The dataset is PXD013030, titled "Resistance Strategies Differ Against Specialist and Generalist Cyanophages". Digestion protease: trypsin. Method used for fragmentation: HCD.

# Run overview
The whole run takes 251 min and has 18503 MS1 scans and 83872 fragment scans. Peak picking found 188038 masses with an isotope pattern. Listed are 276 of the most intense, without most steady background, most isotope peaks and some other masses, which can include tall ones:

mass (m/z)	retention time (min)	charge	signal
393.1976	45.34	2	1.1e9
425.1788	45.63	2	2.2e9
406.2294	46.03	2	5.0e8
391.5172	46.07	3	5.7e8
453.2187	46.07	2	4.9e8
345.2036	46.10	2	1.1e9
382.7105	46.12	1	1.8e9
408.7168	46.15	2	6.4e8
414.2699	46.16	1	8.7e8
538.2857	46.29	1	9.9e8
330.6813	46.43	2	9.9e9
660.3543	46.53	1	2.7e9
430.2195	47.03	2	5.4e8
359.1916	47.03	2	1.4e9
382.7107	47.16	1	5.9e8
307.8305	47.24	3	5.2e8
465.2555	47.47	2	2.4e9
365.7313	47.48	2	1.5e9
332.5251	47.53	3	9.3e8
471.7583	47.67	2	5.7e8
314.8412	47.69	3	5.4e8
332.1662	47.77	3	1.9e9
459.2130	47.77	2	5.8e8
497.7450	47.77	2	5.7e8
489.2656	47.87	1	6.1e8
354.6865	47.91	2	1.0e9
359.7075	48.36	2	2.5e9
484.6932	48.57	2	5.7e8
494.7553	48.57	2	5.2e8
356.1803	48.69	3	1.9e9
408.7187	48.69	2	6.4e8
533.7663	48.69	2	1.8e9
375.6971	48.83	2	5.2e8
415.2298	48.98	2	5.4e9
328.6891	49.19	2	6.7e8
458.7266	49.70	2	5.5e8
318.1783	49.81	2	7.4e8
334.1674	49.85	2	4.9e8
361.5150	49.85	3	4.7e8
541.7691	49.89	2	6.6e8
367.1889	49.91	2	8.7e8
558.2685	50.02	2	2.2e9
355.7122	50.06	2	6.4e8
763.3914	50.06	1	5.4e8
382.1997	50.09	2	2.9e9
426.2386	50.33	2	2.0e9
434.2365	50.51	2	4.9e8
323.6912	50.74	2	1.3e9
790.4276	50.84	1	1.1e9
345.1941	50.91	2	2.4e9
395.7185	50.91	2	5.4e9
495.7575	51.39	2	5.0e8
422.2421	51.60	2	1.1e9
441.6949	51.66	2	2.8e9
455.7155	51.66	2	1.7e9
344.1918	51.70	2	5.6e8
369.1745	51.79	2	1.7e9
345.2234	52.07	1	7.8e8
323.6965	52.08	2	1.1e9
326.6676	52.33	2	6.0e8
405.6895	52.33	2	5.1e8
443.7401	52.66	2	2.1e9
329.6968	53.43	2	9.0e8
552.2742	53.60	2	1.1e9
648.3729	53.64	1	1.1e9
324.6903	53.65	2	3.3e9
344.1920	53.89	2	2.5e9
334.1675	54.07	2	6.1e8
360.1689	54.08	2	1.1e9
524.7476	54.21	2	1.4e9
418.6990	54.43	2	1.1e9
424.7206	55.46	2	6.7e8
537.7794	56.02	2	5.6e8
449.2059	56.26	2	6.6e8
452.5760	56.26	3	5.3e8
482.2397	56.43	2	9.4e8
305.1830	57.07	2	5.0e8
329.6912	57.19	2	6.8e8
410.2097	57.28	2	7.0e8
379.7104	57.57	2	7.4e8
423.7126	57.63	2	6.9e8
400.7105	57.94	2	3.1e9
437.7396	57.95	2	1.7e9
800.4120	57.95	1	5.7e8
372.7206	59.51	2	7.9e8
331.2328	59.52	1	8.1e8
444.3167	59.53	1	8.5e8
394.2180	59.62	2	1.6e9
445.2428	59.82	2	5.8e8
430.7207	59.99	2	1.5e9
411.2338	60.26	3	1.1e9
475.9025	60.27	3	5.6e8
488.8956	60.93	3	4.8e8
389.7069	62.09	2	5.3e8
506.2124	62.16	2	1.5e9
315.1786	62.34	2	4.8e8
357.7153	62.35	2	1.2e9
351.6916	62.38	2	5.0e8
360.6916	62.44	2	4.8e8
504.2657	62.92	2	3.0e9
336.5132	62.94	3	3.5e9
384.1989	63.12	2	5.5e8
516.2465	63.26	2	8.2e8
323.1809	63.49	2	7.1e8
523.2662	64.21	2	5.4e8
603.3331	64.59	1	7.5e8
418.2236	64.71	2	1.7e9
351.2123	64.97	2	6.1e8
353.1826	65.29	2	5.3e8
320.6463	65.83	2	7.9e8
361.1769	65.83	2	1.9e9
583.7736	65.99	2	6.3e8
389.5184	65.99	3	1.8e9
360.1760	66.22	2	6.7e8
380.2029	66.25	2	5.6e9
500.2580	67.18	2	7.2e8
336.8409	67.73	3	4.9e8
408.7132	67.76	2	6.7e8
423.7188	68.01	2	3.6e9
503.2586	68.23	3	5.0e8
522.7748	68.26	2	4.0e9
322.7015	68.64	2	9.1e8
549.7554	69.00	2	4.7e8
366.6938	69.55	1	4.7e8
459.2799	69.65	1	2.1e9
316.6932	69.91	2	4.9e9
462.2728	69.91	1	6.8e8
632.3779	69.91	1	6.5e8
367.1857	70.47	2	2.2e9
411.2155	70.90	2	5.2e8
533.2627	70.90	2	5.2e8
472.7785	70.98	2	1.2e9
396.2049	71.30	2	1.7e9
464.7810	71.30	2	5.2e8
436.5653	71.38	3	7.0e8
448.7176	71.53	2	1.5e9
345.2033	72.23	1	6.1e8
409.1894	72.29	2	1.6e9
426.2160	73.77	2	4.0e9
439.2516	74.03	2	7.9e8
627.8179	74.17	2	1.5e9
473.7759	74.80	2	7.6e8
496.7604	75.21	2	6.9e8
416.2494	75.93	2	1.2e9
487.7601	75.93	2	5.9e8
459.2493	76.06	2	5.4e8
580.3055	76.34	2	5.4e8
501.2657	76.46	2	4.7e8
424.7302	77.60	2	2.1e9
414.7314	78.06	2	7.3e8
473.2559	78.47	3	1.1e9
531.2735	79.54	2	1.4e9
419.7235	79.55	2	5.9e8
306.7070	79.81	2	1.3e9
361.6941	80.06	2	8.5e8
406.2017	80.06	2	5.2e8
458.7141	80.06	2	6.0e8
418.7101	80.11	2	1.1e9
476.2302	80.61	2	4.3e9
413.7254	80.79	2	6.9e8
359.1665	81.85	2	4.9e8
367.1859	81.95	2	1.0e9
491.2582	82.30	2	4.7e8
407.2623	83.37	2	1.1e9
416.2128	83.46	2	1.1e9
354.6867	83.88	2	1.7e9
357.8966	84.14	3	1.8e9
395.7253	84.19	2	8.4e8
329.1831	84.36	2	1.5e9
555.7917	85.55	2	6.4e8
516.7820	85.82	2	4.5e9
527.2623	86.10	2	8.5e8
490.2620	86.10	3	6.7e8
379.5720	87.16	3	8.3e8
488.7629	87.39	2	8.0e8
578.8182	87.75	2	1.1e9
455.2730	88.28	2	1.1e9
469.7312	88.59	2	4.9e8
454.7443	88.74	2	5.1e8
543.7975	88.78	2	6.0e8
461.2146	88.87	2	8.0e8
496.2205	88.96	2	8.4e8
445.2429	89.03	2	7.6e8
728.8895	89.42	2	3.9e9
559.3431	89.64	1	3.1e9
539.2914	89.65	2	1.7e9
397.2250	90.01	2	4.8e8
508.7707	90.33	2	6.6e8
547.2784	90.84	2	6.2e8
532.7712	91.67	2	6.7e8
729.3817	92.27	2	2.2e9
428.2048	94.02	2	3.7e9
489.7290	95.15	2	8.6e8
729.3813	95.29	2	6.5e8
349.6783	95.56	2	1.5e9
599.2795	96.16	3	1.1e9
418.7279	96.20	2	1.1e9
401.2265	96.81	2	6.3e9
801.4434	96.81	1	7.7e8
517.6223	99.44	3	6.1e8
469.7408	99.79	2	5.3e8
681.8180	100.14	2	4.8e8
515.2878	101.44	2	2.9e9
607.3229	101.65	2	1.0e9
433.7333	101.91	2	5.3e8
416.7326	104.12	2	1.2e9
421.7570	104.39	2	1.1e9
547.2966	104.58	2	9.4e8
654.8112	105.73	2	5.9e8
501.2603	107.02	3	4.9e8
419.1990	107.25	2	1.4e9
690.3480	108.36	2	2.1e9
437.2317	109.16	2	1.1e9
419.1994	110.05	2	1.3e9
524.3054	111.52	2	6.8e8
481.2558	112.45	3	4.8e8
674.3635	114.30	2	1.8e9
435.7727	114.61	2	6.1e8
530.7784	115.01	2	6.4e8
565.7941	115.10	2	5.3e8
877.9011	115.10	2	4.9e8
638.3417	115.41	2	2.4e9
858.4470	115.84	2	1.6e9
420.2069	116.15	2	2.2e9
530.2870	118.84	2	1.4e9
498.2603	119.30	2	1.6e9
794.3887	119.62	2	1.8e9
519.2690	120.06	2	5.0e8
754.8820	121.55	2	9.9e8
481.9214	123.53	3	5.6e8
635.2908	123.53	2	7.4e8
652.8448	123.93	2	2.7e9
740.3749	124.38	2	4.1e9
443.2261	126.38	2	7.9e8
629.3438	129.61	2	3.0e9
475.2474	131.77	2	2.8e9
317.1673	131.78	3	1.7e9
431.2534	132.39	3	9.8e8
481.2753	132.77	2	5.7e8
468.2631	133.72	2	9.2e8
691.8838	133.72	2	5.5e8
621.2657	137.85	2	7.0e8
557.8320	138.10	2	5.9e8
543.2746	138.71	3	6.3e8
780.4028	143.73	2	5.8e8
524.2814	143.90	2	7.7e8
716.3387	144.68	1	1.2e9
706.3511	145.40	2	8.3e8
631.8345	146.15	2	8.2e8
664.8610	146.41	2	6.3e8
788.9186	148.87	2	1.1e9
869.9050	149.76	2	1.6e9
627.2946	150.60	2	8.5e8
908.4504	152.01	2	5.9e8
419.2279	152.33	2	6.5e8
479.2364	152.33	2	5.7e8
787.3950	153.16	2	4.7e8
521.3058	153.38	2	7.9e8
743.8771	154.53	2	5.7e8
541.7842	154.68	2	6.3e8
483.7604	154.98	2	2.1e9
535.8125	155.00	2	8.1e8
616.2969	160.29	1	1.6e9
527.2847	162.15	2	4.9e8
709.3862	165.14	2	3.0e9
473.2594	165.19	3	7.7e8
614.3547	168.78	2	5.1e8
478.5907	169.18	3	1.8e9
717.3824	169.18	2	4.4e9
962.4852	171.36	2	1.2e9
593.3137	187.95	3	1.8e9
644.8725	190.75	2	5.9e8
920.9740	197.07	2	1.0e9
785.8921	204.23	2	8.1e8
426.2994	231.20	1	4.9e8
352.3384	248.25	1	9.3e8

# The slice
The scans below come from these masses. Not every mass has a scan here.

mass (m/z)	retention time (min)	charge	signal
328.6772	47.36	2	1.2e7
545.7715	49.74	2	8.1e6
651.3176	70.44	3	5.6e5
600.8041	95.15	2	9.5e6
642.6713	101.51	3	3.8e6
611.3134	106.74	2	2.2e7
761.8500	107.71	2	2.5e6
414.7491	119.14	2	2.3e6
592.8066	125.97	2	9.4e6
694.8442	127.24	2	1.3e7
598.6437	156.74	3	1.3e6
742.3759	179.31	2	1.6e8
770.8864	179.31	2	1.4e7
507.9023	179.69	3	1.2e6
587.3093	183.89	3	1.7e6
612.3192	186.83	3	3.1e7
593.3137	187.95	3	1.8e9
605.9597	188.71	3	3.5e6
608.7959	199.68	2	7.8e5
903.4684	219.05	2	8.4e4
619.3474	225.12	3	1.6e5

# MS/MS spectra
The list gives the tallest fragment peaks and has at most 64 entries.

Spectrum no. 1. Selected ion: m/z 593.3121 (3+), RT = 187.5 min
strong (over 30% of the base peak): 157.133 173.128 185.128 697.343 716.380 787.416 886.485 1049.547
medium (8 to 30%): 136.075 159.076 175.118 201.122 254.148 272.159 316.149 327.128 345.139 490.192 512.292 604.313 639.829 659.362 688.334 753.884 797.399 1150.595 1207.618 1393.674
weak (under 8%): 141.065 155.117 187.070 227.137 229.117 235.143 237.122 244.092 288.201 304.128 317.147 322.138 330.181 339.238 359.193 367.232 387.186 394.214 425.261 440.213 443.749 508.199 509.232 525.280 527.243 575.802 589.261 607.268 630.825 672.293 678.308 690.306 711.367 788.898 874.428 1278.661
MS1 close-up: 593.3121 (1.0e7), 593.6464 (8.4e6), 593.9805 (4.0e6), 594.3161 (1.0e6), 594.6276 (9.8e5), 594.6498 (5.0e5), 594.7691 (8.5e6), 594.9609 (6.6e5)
Candidates:
#1 ALSIDAGTYVAGFSHLR, probability 99%
Marked peaks:
136.075  immonium Y
141.065  int(GT-18)
157.133  a2
159.076  int(GT)
173.128  int(LS-28)
175.118  y1
185.128  b2
187.070  int(DA)
201.122  int(LS)
229.117  int(ID)
244.092  int(DAG)
254.148  b3-18
272.159  b3
288.201  y2
304.128  int(GTY-18)
316.149  int(SID)
322.138  int(GTY)
330.181  y5(2+)
345.139  int(DAGT)
367.232  b4-18
387.186  int(SIDA)
394.214  y7(2+)
425.261  y3
443.749  y8(2+)
512.292  y4
525.280  y9(2+)
575.802  y10(2+)
604.313  y11(2+)
630.825  y12-18(2+)
639.829  y12(2+)
659.362  y5
688.334  y13-18(2+)
697.343  y13(2+)
711.367  b8-18
716.380  y6
753.884  y14(2+)
787.416  y7
797.399  y15(2+)
874.428  b9-18
886.485  y8
1049.547  y9
1150.595  y10
1207.618  y11
1278.661  y12
1393.674  y13

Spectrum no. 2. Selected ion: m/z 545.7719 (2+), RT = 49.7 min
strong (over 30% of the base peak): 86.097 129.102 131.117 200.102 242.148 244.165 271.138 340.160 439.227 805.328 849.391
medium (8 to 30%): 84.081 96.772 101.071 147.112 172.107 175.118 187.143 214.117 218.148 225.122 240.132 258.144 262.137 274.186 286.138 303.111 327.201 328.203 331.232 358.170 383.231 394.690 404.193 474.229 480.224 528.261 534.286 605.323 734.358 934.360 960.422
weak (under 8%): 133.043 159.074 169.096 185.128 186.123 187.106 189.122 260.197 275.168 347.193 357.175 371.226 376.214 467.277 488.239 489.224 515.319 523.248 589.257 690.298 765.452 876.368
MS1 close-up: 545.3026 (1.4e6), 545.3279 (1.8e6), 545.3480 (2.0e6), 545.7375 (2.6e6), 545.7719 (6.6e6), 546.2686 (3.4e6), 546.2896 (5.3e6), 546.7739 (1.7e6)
Candidates:
#1 LQDEAGTTQK, probability 99%
Marked peaks:
84.081  immonium K-17
86.097  immonium L/I
101.071  immonium Q
129.102  y1-18
147.112  y1
225.122  b2-17
242.148  b2
258.144  y2-17
275.168  y2
357.175  b3
376.214  y3
480.224  y9-18(2+)
489.224  y9(2+)
534.286  y5
605.323  y6
734.358  y7
849.391  y8
960.422  y9-17

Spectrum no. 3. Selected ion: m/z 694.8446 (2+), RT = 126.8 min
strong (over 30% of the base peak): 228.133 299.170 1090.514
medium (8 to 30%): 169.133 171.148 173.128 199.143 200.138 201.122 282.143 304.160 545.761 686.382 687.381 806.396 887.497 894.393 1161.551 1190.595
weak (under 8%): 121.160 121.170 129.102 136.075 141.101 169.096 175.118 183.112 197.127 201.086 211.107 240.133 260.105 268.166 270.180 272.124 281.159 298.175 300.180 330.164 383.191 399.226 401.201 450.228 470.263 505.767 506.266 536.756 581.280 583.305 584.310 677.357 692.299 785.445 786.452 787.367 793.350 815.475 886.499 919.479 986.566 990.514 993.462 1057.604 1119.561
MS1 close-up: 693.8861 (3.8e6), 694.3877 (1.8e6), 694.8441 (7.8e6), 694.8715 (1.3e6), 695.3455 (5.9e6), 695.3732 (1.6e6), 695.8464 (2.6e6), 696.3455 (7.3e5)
Candidates:
#1 NLAPVTTC[Carbamidomethyl]LDER, probability 99%
Marked peaks:
141.101  int(AP-28)
169.096  int(AP)
169.133  int(PV-28)
175.118  y1
197.127  int(PV)
200.138  a2
211.107  b2-17
228.133  b2
268.166  int(APV)
281.159  b3-18
282.143  b3-17
298.175  int(PVT)
299.170  b3
304.160  y2
536.756  y9-18(2+)
545.761  y9(2+)
581.280  y10(2+)
692.299  y5
793.350  y6
894.393  y7
993.462  y8
1090.514  y9
1161.551  y10
Probably co-isolated: SLEAVTVPVAGGASK (2+), giving b2 201.122, b3 330.164, b4 401.201, y8 686.382, y9 785.445, y10 886.499

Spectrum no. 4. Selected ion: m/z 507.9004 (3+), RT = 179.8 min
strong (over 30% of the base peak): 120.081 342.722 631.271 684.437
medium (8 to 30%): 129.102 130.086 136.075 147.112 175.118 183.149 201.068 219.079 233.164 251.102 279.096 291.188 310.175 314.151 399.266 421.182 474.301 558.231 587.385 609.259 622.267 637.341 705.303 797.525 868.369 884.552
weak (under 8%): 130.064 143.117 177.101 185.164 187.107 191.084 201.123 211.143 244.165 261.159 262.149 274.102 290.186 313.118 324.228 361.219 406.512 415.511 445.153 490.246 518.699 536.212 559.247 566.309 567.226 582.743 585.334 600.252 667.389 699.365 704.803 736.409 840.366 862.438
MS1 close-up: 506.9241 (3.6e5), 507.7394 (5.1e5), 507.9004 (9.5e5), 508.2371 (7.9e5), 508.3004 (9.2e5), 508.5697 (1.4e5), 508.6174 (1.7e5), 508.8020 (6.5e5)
Candidates:
#1 IFPGGDTEFLYPK and a calcium ion in place of two protons (+37.947 Da), position not fixed by the fragments, probability 90%
Marked peaks:
120.081  immonium F
129.102  y1-18
130.086  y1-17
136.075  immonium Y
147.112  y1
233.164  a2
244.165  y2
261.159  b2
421.182  y11(3+)
582.743  y10(2+)
622.267  y11-18(2+)
631.271  y11(2+)
667.389  y5
704.803  y12(2+)

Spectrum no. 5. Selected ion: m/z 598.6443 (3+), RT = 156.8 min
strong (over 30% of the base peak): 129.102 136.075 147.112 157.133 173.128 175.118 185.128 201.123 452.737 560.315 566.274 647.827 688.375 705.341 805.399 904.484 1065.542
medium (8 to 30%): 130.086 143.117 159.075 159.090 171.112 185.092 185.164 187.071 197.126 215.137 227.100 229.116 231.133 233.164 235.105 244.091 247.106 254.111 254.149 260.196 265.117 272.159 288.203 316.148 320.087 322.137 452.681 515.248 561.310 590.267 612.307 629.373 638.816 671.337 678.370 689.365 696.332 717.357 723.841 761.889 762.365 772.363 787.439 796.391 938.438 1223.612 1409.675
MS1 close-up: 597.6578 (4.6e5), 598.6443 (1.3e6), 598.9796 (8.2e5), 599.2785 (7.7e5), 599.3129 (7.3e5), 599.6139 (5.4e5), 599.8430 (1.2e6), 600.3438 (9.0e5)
Compared with scan 1, the neutral mass is about 16.00 Da heavier. Recurring here: that scan's b2, b3, y1 and y2. Moved by the same mass, divided by the ion's charge: scan 1's y9 to 1065.542, y11 to 1223.612, y11(2+) to 612.307, y12(2+) to 647.827, y13 to 1409.675.
Candidates:
#1 ALSIDAGTYVAGFSH[Oxidation]LR, probability 65%
#2 something else, probability 35%
Marked peaks:
136.075  immonium Y
157.133  a2
175.118  y1
185.128  b2
244.091  int(DAG)
254.149  b3-18
272.159  b3
288.203  y2
316.148  int(SID)
322.137  int(GTY)
612.307  y11(2+)
647.827  y12(2+)
696.332  y13-18(2+)
705.341  y13(2+)
761.889  y14(2+)
796.391  y15-18(2+)
805.399  y15(2+)
1065.542  y9
1223.612  y11
1409.675  y13

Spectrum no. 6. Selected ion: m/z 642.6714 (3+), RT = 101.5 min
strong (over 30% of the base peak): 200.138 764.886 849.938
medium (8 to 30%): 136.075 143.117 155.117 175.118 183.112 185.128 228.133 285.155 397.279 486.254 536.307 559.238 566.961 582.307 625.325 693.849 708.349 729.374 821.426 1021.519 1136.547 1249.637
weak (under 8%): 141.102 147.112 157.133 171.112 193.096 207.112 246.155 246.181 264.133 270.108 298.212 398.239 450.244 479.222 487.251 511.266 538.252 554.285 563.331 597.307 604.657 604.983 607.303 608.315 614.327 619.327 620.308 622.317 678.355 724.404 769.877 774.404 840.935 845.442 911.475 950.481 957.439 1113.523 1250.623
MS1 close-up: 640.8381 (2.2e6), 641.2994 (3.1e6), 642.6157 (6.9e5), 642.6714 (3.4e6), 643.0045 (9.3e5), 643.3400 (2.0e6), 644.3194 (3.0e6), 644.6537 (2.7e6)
Candidates:
#1 NIGIAAHIDAGK[Carbamidomethyl]TTTTER, probability 75%
#2 something else, probability 25%
Marked peaks:
143.117  int(IG-28)
157.133  int(IA-28)
171.112  int(IG)
175.118  y1
185.128  int(IA)
200.138  a2
228.133  b2
285.155  b3
398.239  b4
511.266  y9(2+)
566.961  y16(3+)
604.657  y17(3+)
607.303  y5
625.325  y11(2+)
693.849  y12(2+)
708.349  y6
729.374  y13(2+)
764.886  y14(2+)
821.426  y15(2+)
840.935  y16-18(2+)
849.938  y16(2+)
950.481  y8
1021.519  y9
1136.547  y10
1249.637  y11

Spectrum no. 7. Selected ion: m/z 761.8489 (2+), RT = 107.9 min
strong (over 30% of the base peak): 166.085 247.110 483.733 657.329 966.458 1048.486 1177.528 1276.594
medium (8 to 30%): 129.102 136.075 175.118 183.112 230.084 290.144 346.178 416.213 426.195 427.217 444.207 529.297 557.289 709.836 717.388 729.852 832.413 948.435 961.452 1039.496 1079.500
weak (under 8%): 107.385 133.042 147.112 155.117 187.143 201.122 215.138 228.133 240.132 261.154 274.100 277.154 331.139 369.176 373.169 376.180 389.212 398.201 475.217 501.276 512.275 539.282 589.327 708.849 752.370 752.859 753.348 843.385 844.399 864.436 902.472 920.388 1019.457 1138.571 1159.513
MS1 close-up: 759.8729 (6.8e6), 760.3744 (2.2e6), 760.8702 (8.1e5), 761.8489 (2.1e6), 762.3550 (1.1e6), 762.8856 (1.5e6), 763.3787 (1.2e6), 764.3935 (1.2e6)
Candidates:
#1 VM[Oxidation]VESEDQSLVDR, probability 90%
Marked peaks:
175.118  y1
183.112  b2-64
247.110  b2
290.144  y2
346.178  b3
389.212  y3
444.207  int(DQSL)
475.217  b4
589.327  y5
717.388  y6
729.852  precursor-64(2+)
832.413  y7
961.452  y8
1048.486  y9
1159.513  y10-18
1177.528  y10
1276.594  y11

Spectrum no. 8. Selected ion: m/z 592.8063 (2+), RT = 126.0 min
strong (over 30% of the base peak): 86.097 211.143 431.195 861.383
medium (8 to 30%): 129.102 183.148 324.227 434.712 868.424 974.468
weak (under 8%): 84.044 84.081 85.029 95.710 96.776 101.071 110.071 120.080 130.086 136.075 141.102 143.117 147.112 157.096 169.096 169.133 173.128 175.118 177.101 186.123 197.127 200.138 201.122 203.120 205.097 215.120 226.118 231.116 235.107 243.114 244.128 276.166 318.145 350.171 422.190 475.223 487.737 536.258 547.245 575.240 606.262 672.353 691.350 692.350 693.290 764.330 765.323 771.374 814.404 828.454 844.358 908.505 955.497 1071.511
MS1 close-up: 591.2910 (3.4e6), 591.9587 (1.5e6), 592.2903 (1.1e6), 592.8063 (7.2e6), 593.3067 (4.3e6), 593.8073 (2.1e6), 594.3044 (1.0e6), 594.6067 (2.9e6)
Candidates:
#1 LPIPASMGGGER, probability 99%
Marked peaks:
84.044  immonium E-18
86.097  immonium L/I
141.102  int(PA-28)
169.096  int(PA)
175.118  y1
183.148  a2
211.143  b2
324.227  b3
422.190  y9-18(2+)
431.195  y9(2+)
475.223  y5
487.737  y10(2+)
536.258  y11(2+)
606.262  y6
693.290  y7
764.330  y8
844.358  y9-17
861.383  y9
974.468  y10
1071.511  y11

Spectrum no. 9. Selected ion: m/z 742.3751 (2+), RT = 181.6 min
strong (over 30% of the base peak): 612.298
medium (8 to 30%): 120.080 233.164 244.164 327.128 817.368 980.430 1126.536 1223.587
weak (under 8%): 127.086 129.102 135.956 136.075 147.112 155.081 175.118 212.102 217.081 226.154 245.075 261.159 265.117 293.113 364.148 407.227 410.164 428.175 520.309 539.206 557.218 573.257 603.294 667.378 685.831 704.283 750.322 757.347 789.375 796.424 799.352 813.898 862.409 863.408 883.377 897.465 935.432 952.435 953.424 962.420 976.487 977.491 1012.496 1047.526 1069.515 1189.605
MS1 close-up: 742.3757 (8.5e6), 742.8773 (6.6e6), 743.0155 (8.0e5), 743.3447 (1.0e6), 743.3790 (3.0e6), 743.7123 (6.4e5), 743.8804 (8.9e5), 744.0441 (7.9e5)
Relative to scan 4, this peptide measures about 37.94 Da lighter. Shared peaks include that scan's b2, y1, y2 and y5. Moved by the same mass, divided by the ion's charge: that scan's y11(2+) to 612.298, y12(2+) to 685.831.
Candidates:
#1 IFPGGDTEFLYPK, probability 99%
Marked peaks:
120.080  immonium F
127.086  int(PG-28)
129.102  y1-18
136.075  immonium Y
147.112  y1
155.081  int(PG)
212.102  int(PGG)
217.081  int(DT)
226.154  y2-18
233.164  a2
244.164  y2
261.159  b2
327.128  int(PGGD)
407.227  y3
428.175  int(PGGDT)
520.309  y4
557.218  int(PGGDTE)
603.294  y11-18(2+)
612.298  y11(2+)
667.378  y5
685.831  y12(2+)
789.375  a8
796.424  y6
799.352  b8-18
817.368  b8
897.465  y7
1012.496  y8
1069.515  y9
1126.536  y10
1223.587  y11

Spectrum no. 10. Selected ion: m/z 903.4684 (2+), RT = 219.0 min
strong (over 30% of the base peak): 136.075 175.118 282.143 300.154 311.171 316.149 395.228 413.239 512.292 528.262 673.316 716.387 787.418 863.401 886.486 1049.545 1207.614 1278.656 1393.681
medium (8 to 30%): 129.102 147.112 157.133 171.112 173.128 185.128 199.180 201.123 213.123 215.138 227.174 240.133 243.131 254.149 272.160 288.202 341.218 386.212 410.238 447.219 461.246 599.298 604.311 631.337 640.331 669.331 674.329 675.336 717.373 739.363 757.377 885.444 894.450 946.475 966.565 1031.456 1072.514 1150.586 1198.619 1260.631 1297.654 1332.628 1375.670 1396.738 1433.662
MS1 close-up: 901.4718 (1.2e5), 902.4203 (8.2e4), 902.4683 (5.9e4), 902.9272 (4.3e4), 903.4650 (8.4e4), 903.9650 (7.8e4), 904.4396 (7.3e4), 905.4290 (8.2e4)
Relative to scan 1, this peptide measures about 28.01 Da heavier. The peaks in common include that scan's y7, y8, y9, y10, y11, y11(2+), y12 and y13.
Candidates:
#1 [Formyl]-ALSIDAGTYVAGFSHLR, probability 80%
#2 ALS[Formyl]IDAGTYVAGFSHLR, probability 10%
Positional isomers that this scan does not fully resolve.
Marked peaks (first sequence):
136.075  immonium Y
171.112  int(VA)
173.128  int(LS-28)
175.118  y1
185.128  a2
201.123  int(LS)
213.123  b2
272.160  a3
282.143  b3-18
288.202  y2
300.154  b3
316.149  int(SID)
395.228  b4-18
413.239  b4
512.292  y4
528.262  b5
599.298  b6
604.311  y11(2+)
716.387  y6
739.363  b8-18
757.377  b8
787.418  y7
886.486  y8
894.450  precursor-18(2+)
1049.545  y9
1072.514  b11-18
1150.586  y10
1207.614  y11
1260.631  y12-18
1278.656  y12
1375.670  y13-18
1393.681  y13

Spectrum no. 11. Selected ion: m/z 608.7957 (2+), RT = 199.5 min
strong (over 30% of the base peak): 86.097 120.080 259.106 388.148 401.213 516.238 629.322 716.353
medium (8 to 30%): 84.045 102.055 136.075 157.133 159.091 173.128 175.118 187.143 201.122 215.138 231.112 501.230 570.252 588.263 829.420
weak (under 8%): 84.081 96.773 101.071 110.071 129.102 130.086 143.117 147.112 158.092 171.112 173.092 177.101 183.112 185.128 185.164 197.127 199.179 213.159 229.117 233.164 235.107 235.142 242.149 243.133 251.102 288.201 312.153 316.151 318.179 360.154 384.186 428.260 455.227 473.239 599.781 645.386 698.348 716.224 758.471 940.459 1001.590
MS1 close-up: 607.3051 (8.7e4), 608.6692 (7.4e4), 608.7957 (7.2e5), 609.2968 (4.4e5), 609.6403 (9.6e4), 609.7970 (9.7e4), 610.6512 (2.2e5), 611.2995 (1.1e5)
Candidates:
#1 [Gln->pyro-Glu]-QFELSLDPER, probability 99%
Marked peaks:
84.045  a1
86.097  immonium L/I
101.071  immonium Q
102.055  immonium E
120.080  immonium F
158.092  y1-17
173.128  int(LS-28)
175.118  y1
183.112  int(LS-18)
201.122  int(LS)
215.138  int(EL-28)
229.117  int(LD)
231.112  a2
243.133  int(EL)
259.106  b2
316.151  int(SLD)
360.154  a3
384.186  y3-17
388.148  b3
401.213  y3
473.239  a4
501.230  b4
516.238  y4
570.252  b5-18
588.263  b5
599.781  precursor-18(2+)
629.322  y5
698.348  y6-18
716.353  y6
940.459  y8-18

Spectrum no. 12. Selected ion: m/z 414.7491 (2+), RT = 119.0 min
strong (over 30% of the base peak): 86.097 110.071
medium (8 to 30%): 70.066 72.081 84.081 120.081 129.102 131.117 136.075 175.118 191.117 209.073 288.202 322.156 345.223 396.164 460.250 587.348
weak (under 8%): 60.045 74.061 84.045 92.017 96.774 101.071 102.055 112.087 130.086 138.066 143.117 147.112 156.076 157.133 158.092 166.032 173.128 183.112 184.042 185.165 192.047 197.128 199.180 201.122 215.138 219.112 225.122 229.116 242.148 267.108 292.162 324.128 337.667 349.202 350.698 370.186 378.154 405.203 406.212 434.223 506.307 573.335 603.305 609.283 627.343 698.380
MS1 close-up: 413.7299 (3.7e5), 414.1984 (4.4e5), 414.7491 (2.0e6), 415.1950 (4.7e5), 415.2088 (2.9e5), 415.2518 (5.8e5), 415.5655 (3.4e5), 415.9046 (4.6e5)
Candidates:
#1 LQGLELR, probability 70%
#2 QLADLLR, probability 10%
#3 something else, probability 20%
The evidence is split between these peptides.
Marked peaks (first sequence):
84.045  immonium E-18
86.097  immonium L/I
101.071  immonium Q
102.055  immonium E
112.087  immonium R-17
158.092  y1-17
175.118  y1
225.122  b2-17
242.148  b2
288.202  y2
349.202  y6-18(2+)
587.348  y5
698.380  y6-17

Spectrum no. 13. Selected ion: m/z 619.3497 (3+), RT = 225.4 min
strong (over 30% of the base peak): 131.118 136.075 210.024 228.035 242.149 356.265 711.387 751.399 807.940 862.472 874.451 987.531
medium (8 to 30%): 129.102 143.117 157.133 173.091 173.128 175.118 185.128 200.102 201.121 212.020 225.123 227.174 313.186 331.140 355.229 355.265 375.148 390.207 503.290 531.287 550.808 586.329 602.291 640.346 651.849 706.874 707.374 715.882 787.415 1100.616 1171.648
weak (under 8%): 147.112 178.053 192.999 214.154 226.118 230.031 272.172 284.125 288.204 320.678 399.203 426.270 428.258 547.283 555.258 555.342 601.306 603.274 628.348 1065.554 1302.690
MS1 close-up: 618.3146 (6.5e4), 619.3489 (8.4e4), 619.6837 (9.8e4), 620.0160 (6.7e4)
Candidates:
#1 LQLAQMALLYAHLGASR, probability 90%
Marked peaks:
136.075  immonium Y
157.133  int(LA-28)
175.118  y1
185.128  int(LA)
200.102  int(AQ)
214.154  a2
225.123  b2-17
227.174  int(LL)
242.149  b2
313.186  int(QLA)
320.678  y6(2+)
331.140  int(AQM)
355.229  b3
390.207  y4
426.270  b4
503.290  y5
550.808  y10(2+)
586.329  y11(2+)
640.346  y6
651.849  y12(2+)
706.874  y13-18(2+)
707.374  y13-17(2+)
711.387  y7
715.882  y13(2+)
751.399  y14(2+)
807.940  y15(2+)
874.451  y8
987.531  y9
1100.616  y10
1171.648  y11
1302.690  y12

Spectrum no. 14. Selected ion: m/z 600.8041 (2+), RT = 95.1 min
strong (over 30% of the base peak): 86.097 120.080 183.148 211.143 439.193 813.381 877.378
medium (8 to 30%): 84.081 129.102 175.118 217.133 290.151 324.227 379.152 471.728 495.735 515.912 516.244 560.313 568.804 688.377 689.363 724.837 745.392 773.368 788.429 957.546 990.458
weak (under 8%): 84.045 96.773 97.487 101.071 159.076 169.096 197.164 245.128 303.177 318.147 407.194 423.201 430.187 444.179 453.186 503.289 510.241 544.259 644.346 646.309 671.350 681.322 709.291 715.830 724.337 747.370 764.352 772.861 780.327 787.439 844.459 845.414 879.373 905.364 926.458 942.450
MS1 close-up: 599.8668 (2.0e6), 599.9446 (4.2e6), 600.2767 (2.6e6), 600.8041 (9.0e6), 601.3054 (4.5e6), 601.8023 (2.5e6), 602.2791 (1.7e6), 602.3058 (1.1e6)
Relative to scan 8, the neutral mass is about 16.00 Da heavier. Recurring here: that scan's b2, b3 and y1. Shifted by that mass, divided by the ion's charge: that scan's y7 to 709.291, y8 to 780.327, y9 to 877.378, y9(2+) to 439.193, y10 to 990.458.
Candidates:
#1 LPIPASM[Oxidation]GGGER, probability 99%
Marked peaks:
84.045  immonium E-18
86.097  immonium L/I
159.076  int(AS)
169.096  int(PA)
175.118  y1
183.148  a2
211.143  b2
324.227  b3
407.194  y9-64(2+)
430.187  y9-18(2+)
439.193  y9(2+)
495.735  y10(2+)
544.259  y11(2+)
568.804  precursor-64(2+)
709.291  y7
780.327  y8
813.381  y9-64
877.378  y9
990.458  y10

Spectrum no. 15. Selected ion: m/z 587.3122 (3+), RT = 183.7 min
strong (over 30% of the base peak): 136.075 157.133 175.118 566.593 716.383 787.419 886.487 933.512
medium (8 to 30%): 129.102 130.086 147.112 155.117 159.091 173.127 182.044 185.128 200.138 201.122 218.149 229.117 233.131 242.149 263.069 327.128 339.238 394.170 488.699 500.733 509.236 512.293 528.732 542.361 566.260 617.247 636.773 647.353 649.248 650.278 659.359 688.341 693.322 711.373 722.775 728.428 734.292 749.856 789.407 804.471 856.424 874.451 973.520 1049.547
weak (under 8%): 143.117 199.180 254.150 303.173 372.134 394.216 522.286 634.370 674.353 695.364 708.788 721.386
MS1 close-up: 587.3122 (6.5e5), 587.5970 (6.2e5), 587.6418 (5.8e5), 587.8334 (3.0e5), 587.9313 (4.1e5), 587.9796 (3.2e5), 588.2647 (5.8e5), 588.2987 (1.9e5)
Candidates:
#1 ALSID[Dehydrated]AGTYVAGFSHLR, probability 50%
#2 ALSIDAGT[Dehydrated]YVAGFSHLR, probability 35%
#3 something else, probability 15%
Positional isomers that this scan does not fully resolve.
Marked peaks (first sequence):
136.075  immonium Y
157.133  a2
173.127  int(LS-28)
175.118  y1
185.128  b2
201.122  int(LS)
254.150  b3-18
327.128  int(D[Dehydrated]AGT)
394.216  y7(2+)
512.293  y4
659.359  y5
688.341  y13(2+)
711.373  b8
716.383  y6
787.419  y7
856.424  b9-18
886.487  y8
1049.547  y9

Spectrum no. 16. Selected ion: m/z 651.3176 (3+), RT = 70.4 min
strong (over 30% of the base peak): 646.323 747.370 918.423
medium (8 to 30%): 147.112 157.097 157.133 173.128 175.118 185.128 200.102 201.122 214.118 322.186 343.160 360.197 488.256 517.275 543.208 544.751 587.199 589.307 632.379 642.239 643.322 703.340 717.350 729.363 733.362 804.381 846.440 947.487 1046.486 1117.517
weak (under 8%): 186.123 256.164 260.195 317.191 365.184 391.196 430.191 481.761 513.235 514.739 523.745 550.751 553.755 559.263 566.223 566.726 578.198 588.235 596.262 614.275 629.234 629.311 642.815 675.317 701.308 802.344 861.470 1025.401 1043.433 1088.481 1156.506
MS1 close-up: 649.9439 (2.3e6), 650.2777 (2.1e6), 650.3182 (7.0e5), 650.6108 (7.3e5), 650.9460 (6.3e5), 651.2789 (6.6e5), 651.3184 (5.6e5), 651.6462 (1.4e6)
Candidates:
#1 [Carbamidomethyl]-VGESTTSTGQTVTGTQANR, probability 85%
#2 something else, probability 15%
Marked peaks:
157.097  b1
173.128  int(TV-28)
175.118  y1
186.123  a2
200.102  int(QA)
201.122  int(TV)
214.118  b2
343.160  b3
360.197  y3
365.184  y7-18(2+)
430.191  b4
488.256  y4
589.307  y5
614.275  b6-18
646.323  y6
701.308  b7-18
729.363  y7-18
747.370  y7
846.440  y8
947.487  y9
1088.481  b11-18

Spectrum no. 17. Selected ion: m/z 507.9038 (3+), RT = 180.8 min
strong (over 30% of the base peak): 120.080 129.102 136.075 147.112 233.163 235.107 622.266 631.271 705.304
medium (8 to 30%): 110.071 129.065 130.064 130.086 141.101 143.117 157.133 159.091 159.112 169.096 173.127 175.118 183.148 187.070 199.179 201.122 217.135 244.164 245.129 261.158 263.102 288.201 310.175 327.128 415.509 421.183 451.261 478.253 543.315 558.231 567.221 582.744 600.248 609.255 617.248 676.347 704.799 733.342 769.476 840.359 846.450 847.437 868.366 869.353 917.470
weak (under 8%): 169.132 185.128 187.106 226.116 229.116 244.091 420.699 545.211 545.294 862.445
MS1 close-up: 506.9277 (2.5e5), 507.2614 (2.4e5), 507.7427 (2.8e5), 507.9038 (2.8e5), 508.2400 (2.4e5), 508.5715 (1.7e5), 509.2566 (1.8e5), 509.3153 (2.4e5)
Candidates:
#1 IFPGGDTEFLYPK, carrying a calcium ion in place of two protons (+37.947 Da) at an undetermined site, probability 40%
#2 something else, probability 60%
Marked peaks:
120.080  immonium F
129.102  y1-18
130.086  y1-17
136.075  immonium Y
147.112  y1
233.163  a2
244.164  y2
261.158  b2
421.183  y11(3+)
582.744  y10(2+)
622.266  y11-18(2+)
631.271  y11(2+)
704.799  y12(2+)

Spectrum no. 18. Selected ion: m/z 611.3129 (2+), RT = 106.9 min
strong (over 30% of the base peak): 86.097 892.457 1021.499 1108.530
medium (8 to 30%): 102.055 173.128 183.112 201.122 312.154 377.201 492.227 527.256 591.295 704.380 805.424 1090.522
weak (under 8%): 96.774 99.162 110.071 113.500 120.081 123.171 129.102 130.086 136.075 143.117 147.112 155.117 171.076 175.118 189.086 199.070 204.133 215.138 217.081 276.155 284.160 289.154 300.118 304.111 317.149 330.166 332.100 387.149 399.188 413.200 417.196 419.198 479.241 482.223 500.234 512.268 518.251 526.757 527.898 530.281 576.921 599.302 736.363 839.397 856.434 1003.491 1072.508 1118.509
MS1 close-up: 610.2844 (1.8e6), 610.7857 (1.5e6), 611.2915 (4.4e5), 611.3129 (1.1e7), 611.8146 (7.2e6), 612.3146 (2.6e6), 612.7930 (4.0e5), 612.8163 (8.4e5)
Candidates:
#1 ISESTLVDTEK, probability 99%
Marked peaks:
86.097  immonium L/I
102.055  immonium E
129.102  y1-18
130.086  y1-17
147.112  y1
171.076  int(ST-18)
173.128  a2
183.112  b2-18
189.086  int(ST)
199.070  int(SE-18)
201.122  b2
215.138  int(TL)
217.081  int(SE)
276.155  y2
304.111  int(SES)
312.154  b3-18
330.166  b3
377.201  y3
399.188  b4-18
417.196  b4
492.227  y4
500.234  b5-18
591.295  y5
704.380  y6
805.424  y7
892.457  y8
1003.491  y9-18
1021.499  y9
1090.522  y10-18
1108.530  y10

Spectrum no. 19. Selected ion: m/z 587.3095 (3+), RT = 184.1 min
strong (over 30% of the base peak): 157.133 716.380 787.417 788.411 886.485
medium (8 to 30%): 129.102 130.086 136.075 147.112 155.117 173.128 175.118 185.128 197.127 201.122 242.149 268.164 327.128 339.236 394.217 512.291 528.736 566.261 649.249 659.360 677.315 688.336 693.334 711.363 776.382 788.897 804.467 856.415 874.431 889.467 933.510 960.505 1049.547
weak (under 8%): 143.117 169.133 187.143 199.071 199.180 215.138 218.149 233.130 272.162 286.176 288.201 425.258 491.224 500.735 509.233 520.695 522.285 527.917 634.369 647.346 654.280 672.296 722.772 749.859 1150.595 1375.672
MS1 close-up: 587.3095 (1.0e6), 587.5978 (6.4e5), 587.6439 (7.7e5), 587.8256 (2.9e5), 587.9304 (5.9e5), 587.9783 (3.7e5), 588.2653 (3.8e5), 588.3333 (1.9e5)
Against scan 1, the neutral mass is about 18.01 Da lighter. The peaks in common include scan 1's y4, y5, y6, y7, y7(2+), y8, y9 and y10. Moved by the same mass, divided by the ion's charge: that scan's y13 to 1375.672, y13(2+) to 688.336.
Candidates:
#1 ALSID[Dehydrated]AGTYVAGFSHLR, probability 80%
#2 ALSIDAGT[Dehydrated]YVAGFSHLR, probability 10%
#3 something else, probability 10%
Positional isomers that this scan does not fully resolve.
Marked peaks (first sequence):
136.075  immonium Y
157.133  a2
173.128  int(LS-28)
175.118  y1
185.128  b2
201.122  int(LS)
272.162  b3
288.201  y2
327.128  int(D[Dehydrated]AGT)
394.217  y7(2+)
425.258  y3
512.291  y4
659.360  y5
688.336  y13(2+)
711.363  b8
716.380  y6
787.417  y7
856.415  b9-18
874.431  b9
886.485  y8
1049.547  y9
1150.595  y10
1375.672  y13

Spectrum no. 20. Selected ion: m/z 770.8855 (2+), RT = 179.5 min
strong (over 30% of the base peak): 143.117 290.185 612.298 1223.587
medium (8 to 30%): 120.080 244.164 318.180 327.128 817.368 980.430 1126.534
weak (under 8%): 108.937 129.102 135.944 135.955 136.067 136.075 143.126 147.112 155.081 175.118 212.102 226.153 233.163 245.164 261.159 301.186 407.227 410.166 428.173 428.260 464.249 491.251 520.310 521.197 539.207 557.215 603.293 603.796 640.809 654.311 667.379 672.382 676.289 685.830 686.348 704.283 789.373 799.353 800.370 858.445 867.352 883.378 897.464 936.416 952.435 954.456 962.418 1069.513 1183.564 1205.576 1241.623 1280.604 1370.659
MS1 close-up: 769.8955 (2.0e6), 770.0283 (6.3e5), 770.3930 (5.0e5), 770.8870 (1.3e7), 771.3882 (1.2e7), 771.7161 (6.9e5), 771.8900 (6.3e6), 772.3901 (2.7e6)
Compared with scan 9, the neutral mass is about 57.02 Da heavier. Recurring here: that scan's y4, y5, y7, y9, y10, y11, y11(2+) and y12(2+). Moved by the same mass: that scan's b2 to 318.180.
Candidates:
#1 [Carbamidomethyl]-IFPGGDTEFLYPK, probability 85%
#2 something else, probability 15%
Marked peaks:
120.080  immonium F
129.102  y1-18
136.075  immonium Y
143.117  a1
147.112  y1
155.081  int(PG)
212.102  int(PGG)
226.153  y2-18
233.163  int(FL-28)
244.164  y2
261.159  int(FL)
290.185  a2
318.180  b2
327.128  int(PGGD)
407.227  y3
428.173  int(PGGDT)
491.251  int(TEFL)
520.310  y4
557.215  int(PGGDTE)
603.293  y11-18(2+)
603.796  y11-18(2+) iso1
612.298  y11(2+)
667.379  y5
685.830  y12(2+)
897.464  y7
1069.513  y9
1126.534  y10
1205.576  y11-18
1223.587  y11
1370.659  y12

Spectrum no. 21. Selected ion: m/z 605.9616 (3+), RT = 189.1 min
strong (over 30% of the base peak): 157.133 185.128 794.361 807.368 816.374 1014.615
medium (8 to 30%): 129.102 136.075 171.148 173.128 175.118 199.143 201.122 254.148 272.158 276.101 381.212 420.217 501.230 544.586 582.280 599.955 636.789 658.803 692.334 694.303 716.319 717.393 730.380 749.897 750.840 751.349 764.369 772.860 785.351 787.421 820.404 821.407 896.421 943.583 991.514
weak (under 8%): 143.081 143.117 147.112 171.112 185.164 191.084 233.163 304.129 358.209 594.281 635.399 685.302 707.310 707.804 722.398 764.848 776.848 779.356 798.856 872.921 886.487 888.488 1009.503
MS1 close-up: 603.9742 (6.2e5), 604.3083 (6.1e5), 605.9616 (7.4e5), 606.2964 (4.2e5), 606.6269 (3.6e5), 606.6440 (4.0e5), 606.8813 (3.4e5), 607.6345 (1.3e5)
Relative to scan 1, this peptide measures about 37.95 Da heavier. Recurring here: scan 1's b2, b3, y1, y7 and y8. Moved by the same mass, divided by the ion's charge: scan 1's y13(2+) to 716.319, y14(2+) to 772.860, y15(2+) to 816.374.
Candidates:
#1 ALSIDAGTYVAGFSHLR, carrying a calcium ion in place of two protons (+37.947 Da) at an undetermined site, probability 90%
Marked peaks:
136.075  immonium Y
157.133  a2
175.118  y1
185.128  b2
254.148  b3-18
272.158  b3
544.586  y15(3+)
582.280  y16(3+)
599.955  precursor-18(3+)
707.310  y13-18(2+)
707.804  y13-17(2+)
716.319  y13(2+)
764.848  b15(2+)
772.860  y14(2+)
787.421  y7
807.368  y15-18(2+)
816.374  y15(2+)
872.921  y16(2+)
886.487  y8

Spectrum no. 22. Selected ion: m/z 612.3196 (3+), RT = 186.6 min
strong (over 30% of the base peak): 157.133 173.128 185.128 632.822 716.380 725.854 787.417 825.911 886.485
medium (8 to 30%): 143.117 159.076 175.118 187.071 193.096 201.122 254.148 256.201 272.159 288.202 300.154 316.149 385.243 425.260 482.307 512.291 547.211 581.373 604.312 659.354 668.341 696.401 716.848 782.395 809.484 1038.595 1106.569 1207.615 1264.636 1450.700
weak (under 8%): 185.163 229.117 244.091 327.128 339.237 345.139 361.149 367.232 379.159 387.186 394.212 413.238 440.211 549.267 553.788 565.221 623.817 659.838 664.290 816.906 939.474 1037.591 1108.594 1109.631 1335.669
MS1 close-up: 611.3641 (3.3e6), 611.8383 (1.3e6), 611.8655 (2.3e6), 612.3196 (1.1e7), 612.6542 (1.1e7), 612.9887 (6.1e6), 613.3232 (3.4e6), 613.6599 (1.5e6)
Candidates: unidentified

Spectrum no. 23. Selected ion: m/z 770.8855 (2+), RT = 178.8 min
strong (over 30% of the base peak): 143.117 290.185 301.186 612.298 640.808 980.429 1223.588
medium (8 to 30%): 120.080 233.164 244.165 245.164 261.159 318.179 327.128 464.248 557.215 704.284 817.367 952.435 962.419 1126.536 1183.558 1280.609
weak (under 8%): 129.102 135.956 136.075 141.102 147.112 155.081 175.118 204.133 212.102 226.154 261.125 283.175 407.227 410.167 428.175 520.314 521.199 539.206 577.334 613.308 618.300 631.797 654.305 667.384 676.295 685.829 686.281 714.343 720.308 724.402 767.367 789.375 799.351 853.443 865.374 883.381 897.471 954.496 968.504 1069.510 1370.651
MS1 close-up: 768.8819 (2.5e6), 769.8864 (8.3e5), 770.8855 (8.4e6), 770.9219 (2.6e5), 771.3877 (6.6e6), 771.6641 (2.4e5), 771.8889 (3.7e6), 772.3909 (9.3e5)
The same neutral mass and time as scan 20, whose y5, y7, y9, y10, y11, y11(2+), y12 and y12(2+) are here too. So it is probably the same peptide, although on its own this scan gives no match.
Candidates: none found

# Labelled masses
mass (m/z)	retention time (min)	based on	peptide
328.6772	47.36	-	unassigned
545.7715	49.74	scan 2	LQDEAGTTQK
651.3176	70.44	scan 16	[Carbamidomethyl]-VGESTTSTGQTVTGTQANR
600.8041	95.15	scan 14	LPIPASM[Oxidation]GGGER
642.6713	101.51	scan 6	NIGIAAHIDAGK[Carbamidomethyl]TTTTER (uncertain)
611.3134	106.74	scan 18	ISESTLVDTEK
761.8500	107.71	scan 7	VM[Oxidation]VESEDQSLVDR
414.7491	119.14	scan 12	LQGLELR (uncertain)
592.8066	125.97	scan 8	LPIPASMGGGER
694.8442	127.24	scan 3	NLAPVTTC[Carbamidomethyl]LDER
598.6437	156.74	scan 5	ALSIDAGTYVAGFSH[Oxidation]LR (uncertain)
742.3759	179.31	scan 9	IFPGGDTEFLYPK
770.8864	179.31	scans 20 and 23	[Carbamidomethyl]-IFPGGDTEFLYPK
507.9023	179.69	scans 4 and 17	IFPGGDTEFLYPK, carrying a calcium ion in place of two protons (+37.947 Da) at an undetermined site
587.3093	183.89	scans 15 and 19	ALSID[Dehydrated]AGTYVAGFSHLR (site uncertain)
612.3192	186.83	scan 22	unassigned
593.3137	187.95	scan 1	ALSIDAGTYVAGFSHLR
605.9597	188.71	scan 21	ALSIDAGTYVAGFSHLR with a calcium ion in place of two protons (+37.947 Da) (unlocalised)
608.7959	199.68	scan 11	[Gln->pyro-Glu]-QFELSLDPER
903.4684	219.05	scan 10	[Formyl]-ALSIDAGTYVAGFSHLR (site uncertain)
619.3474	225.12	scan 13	LQLAQMALLYAHLGASR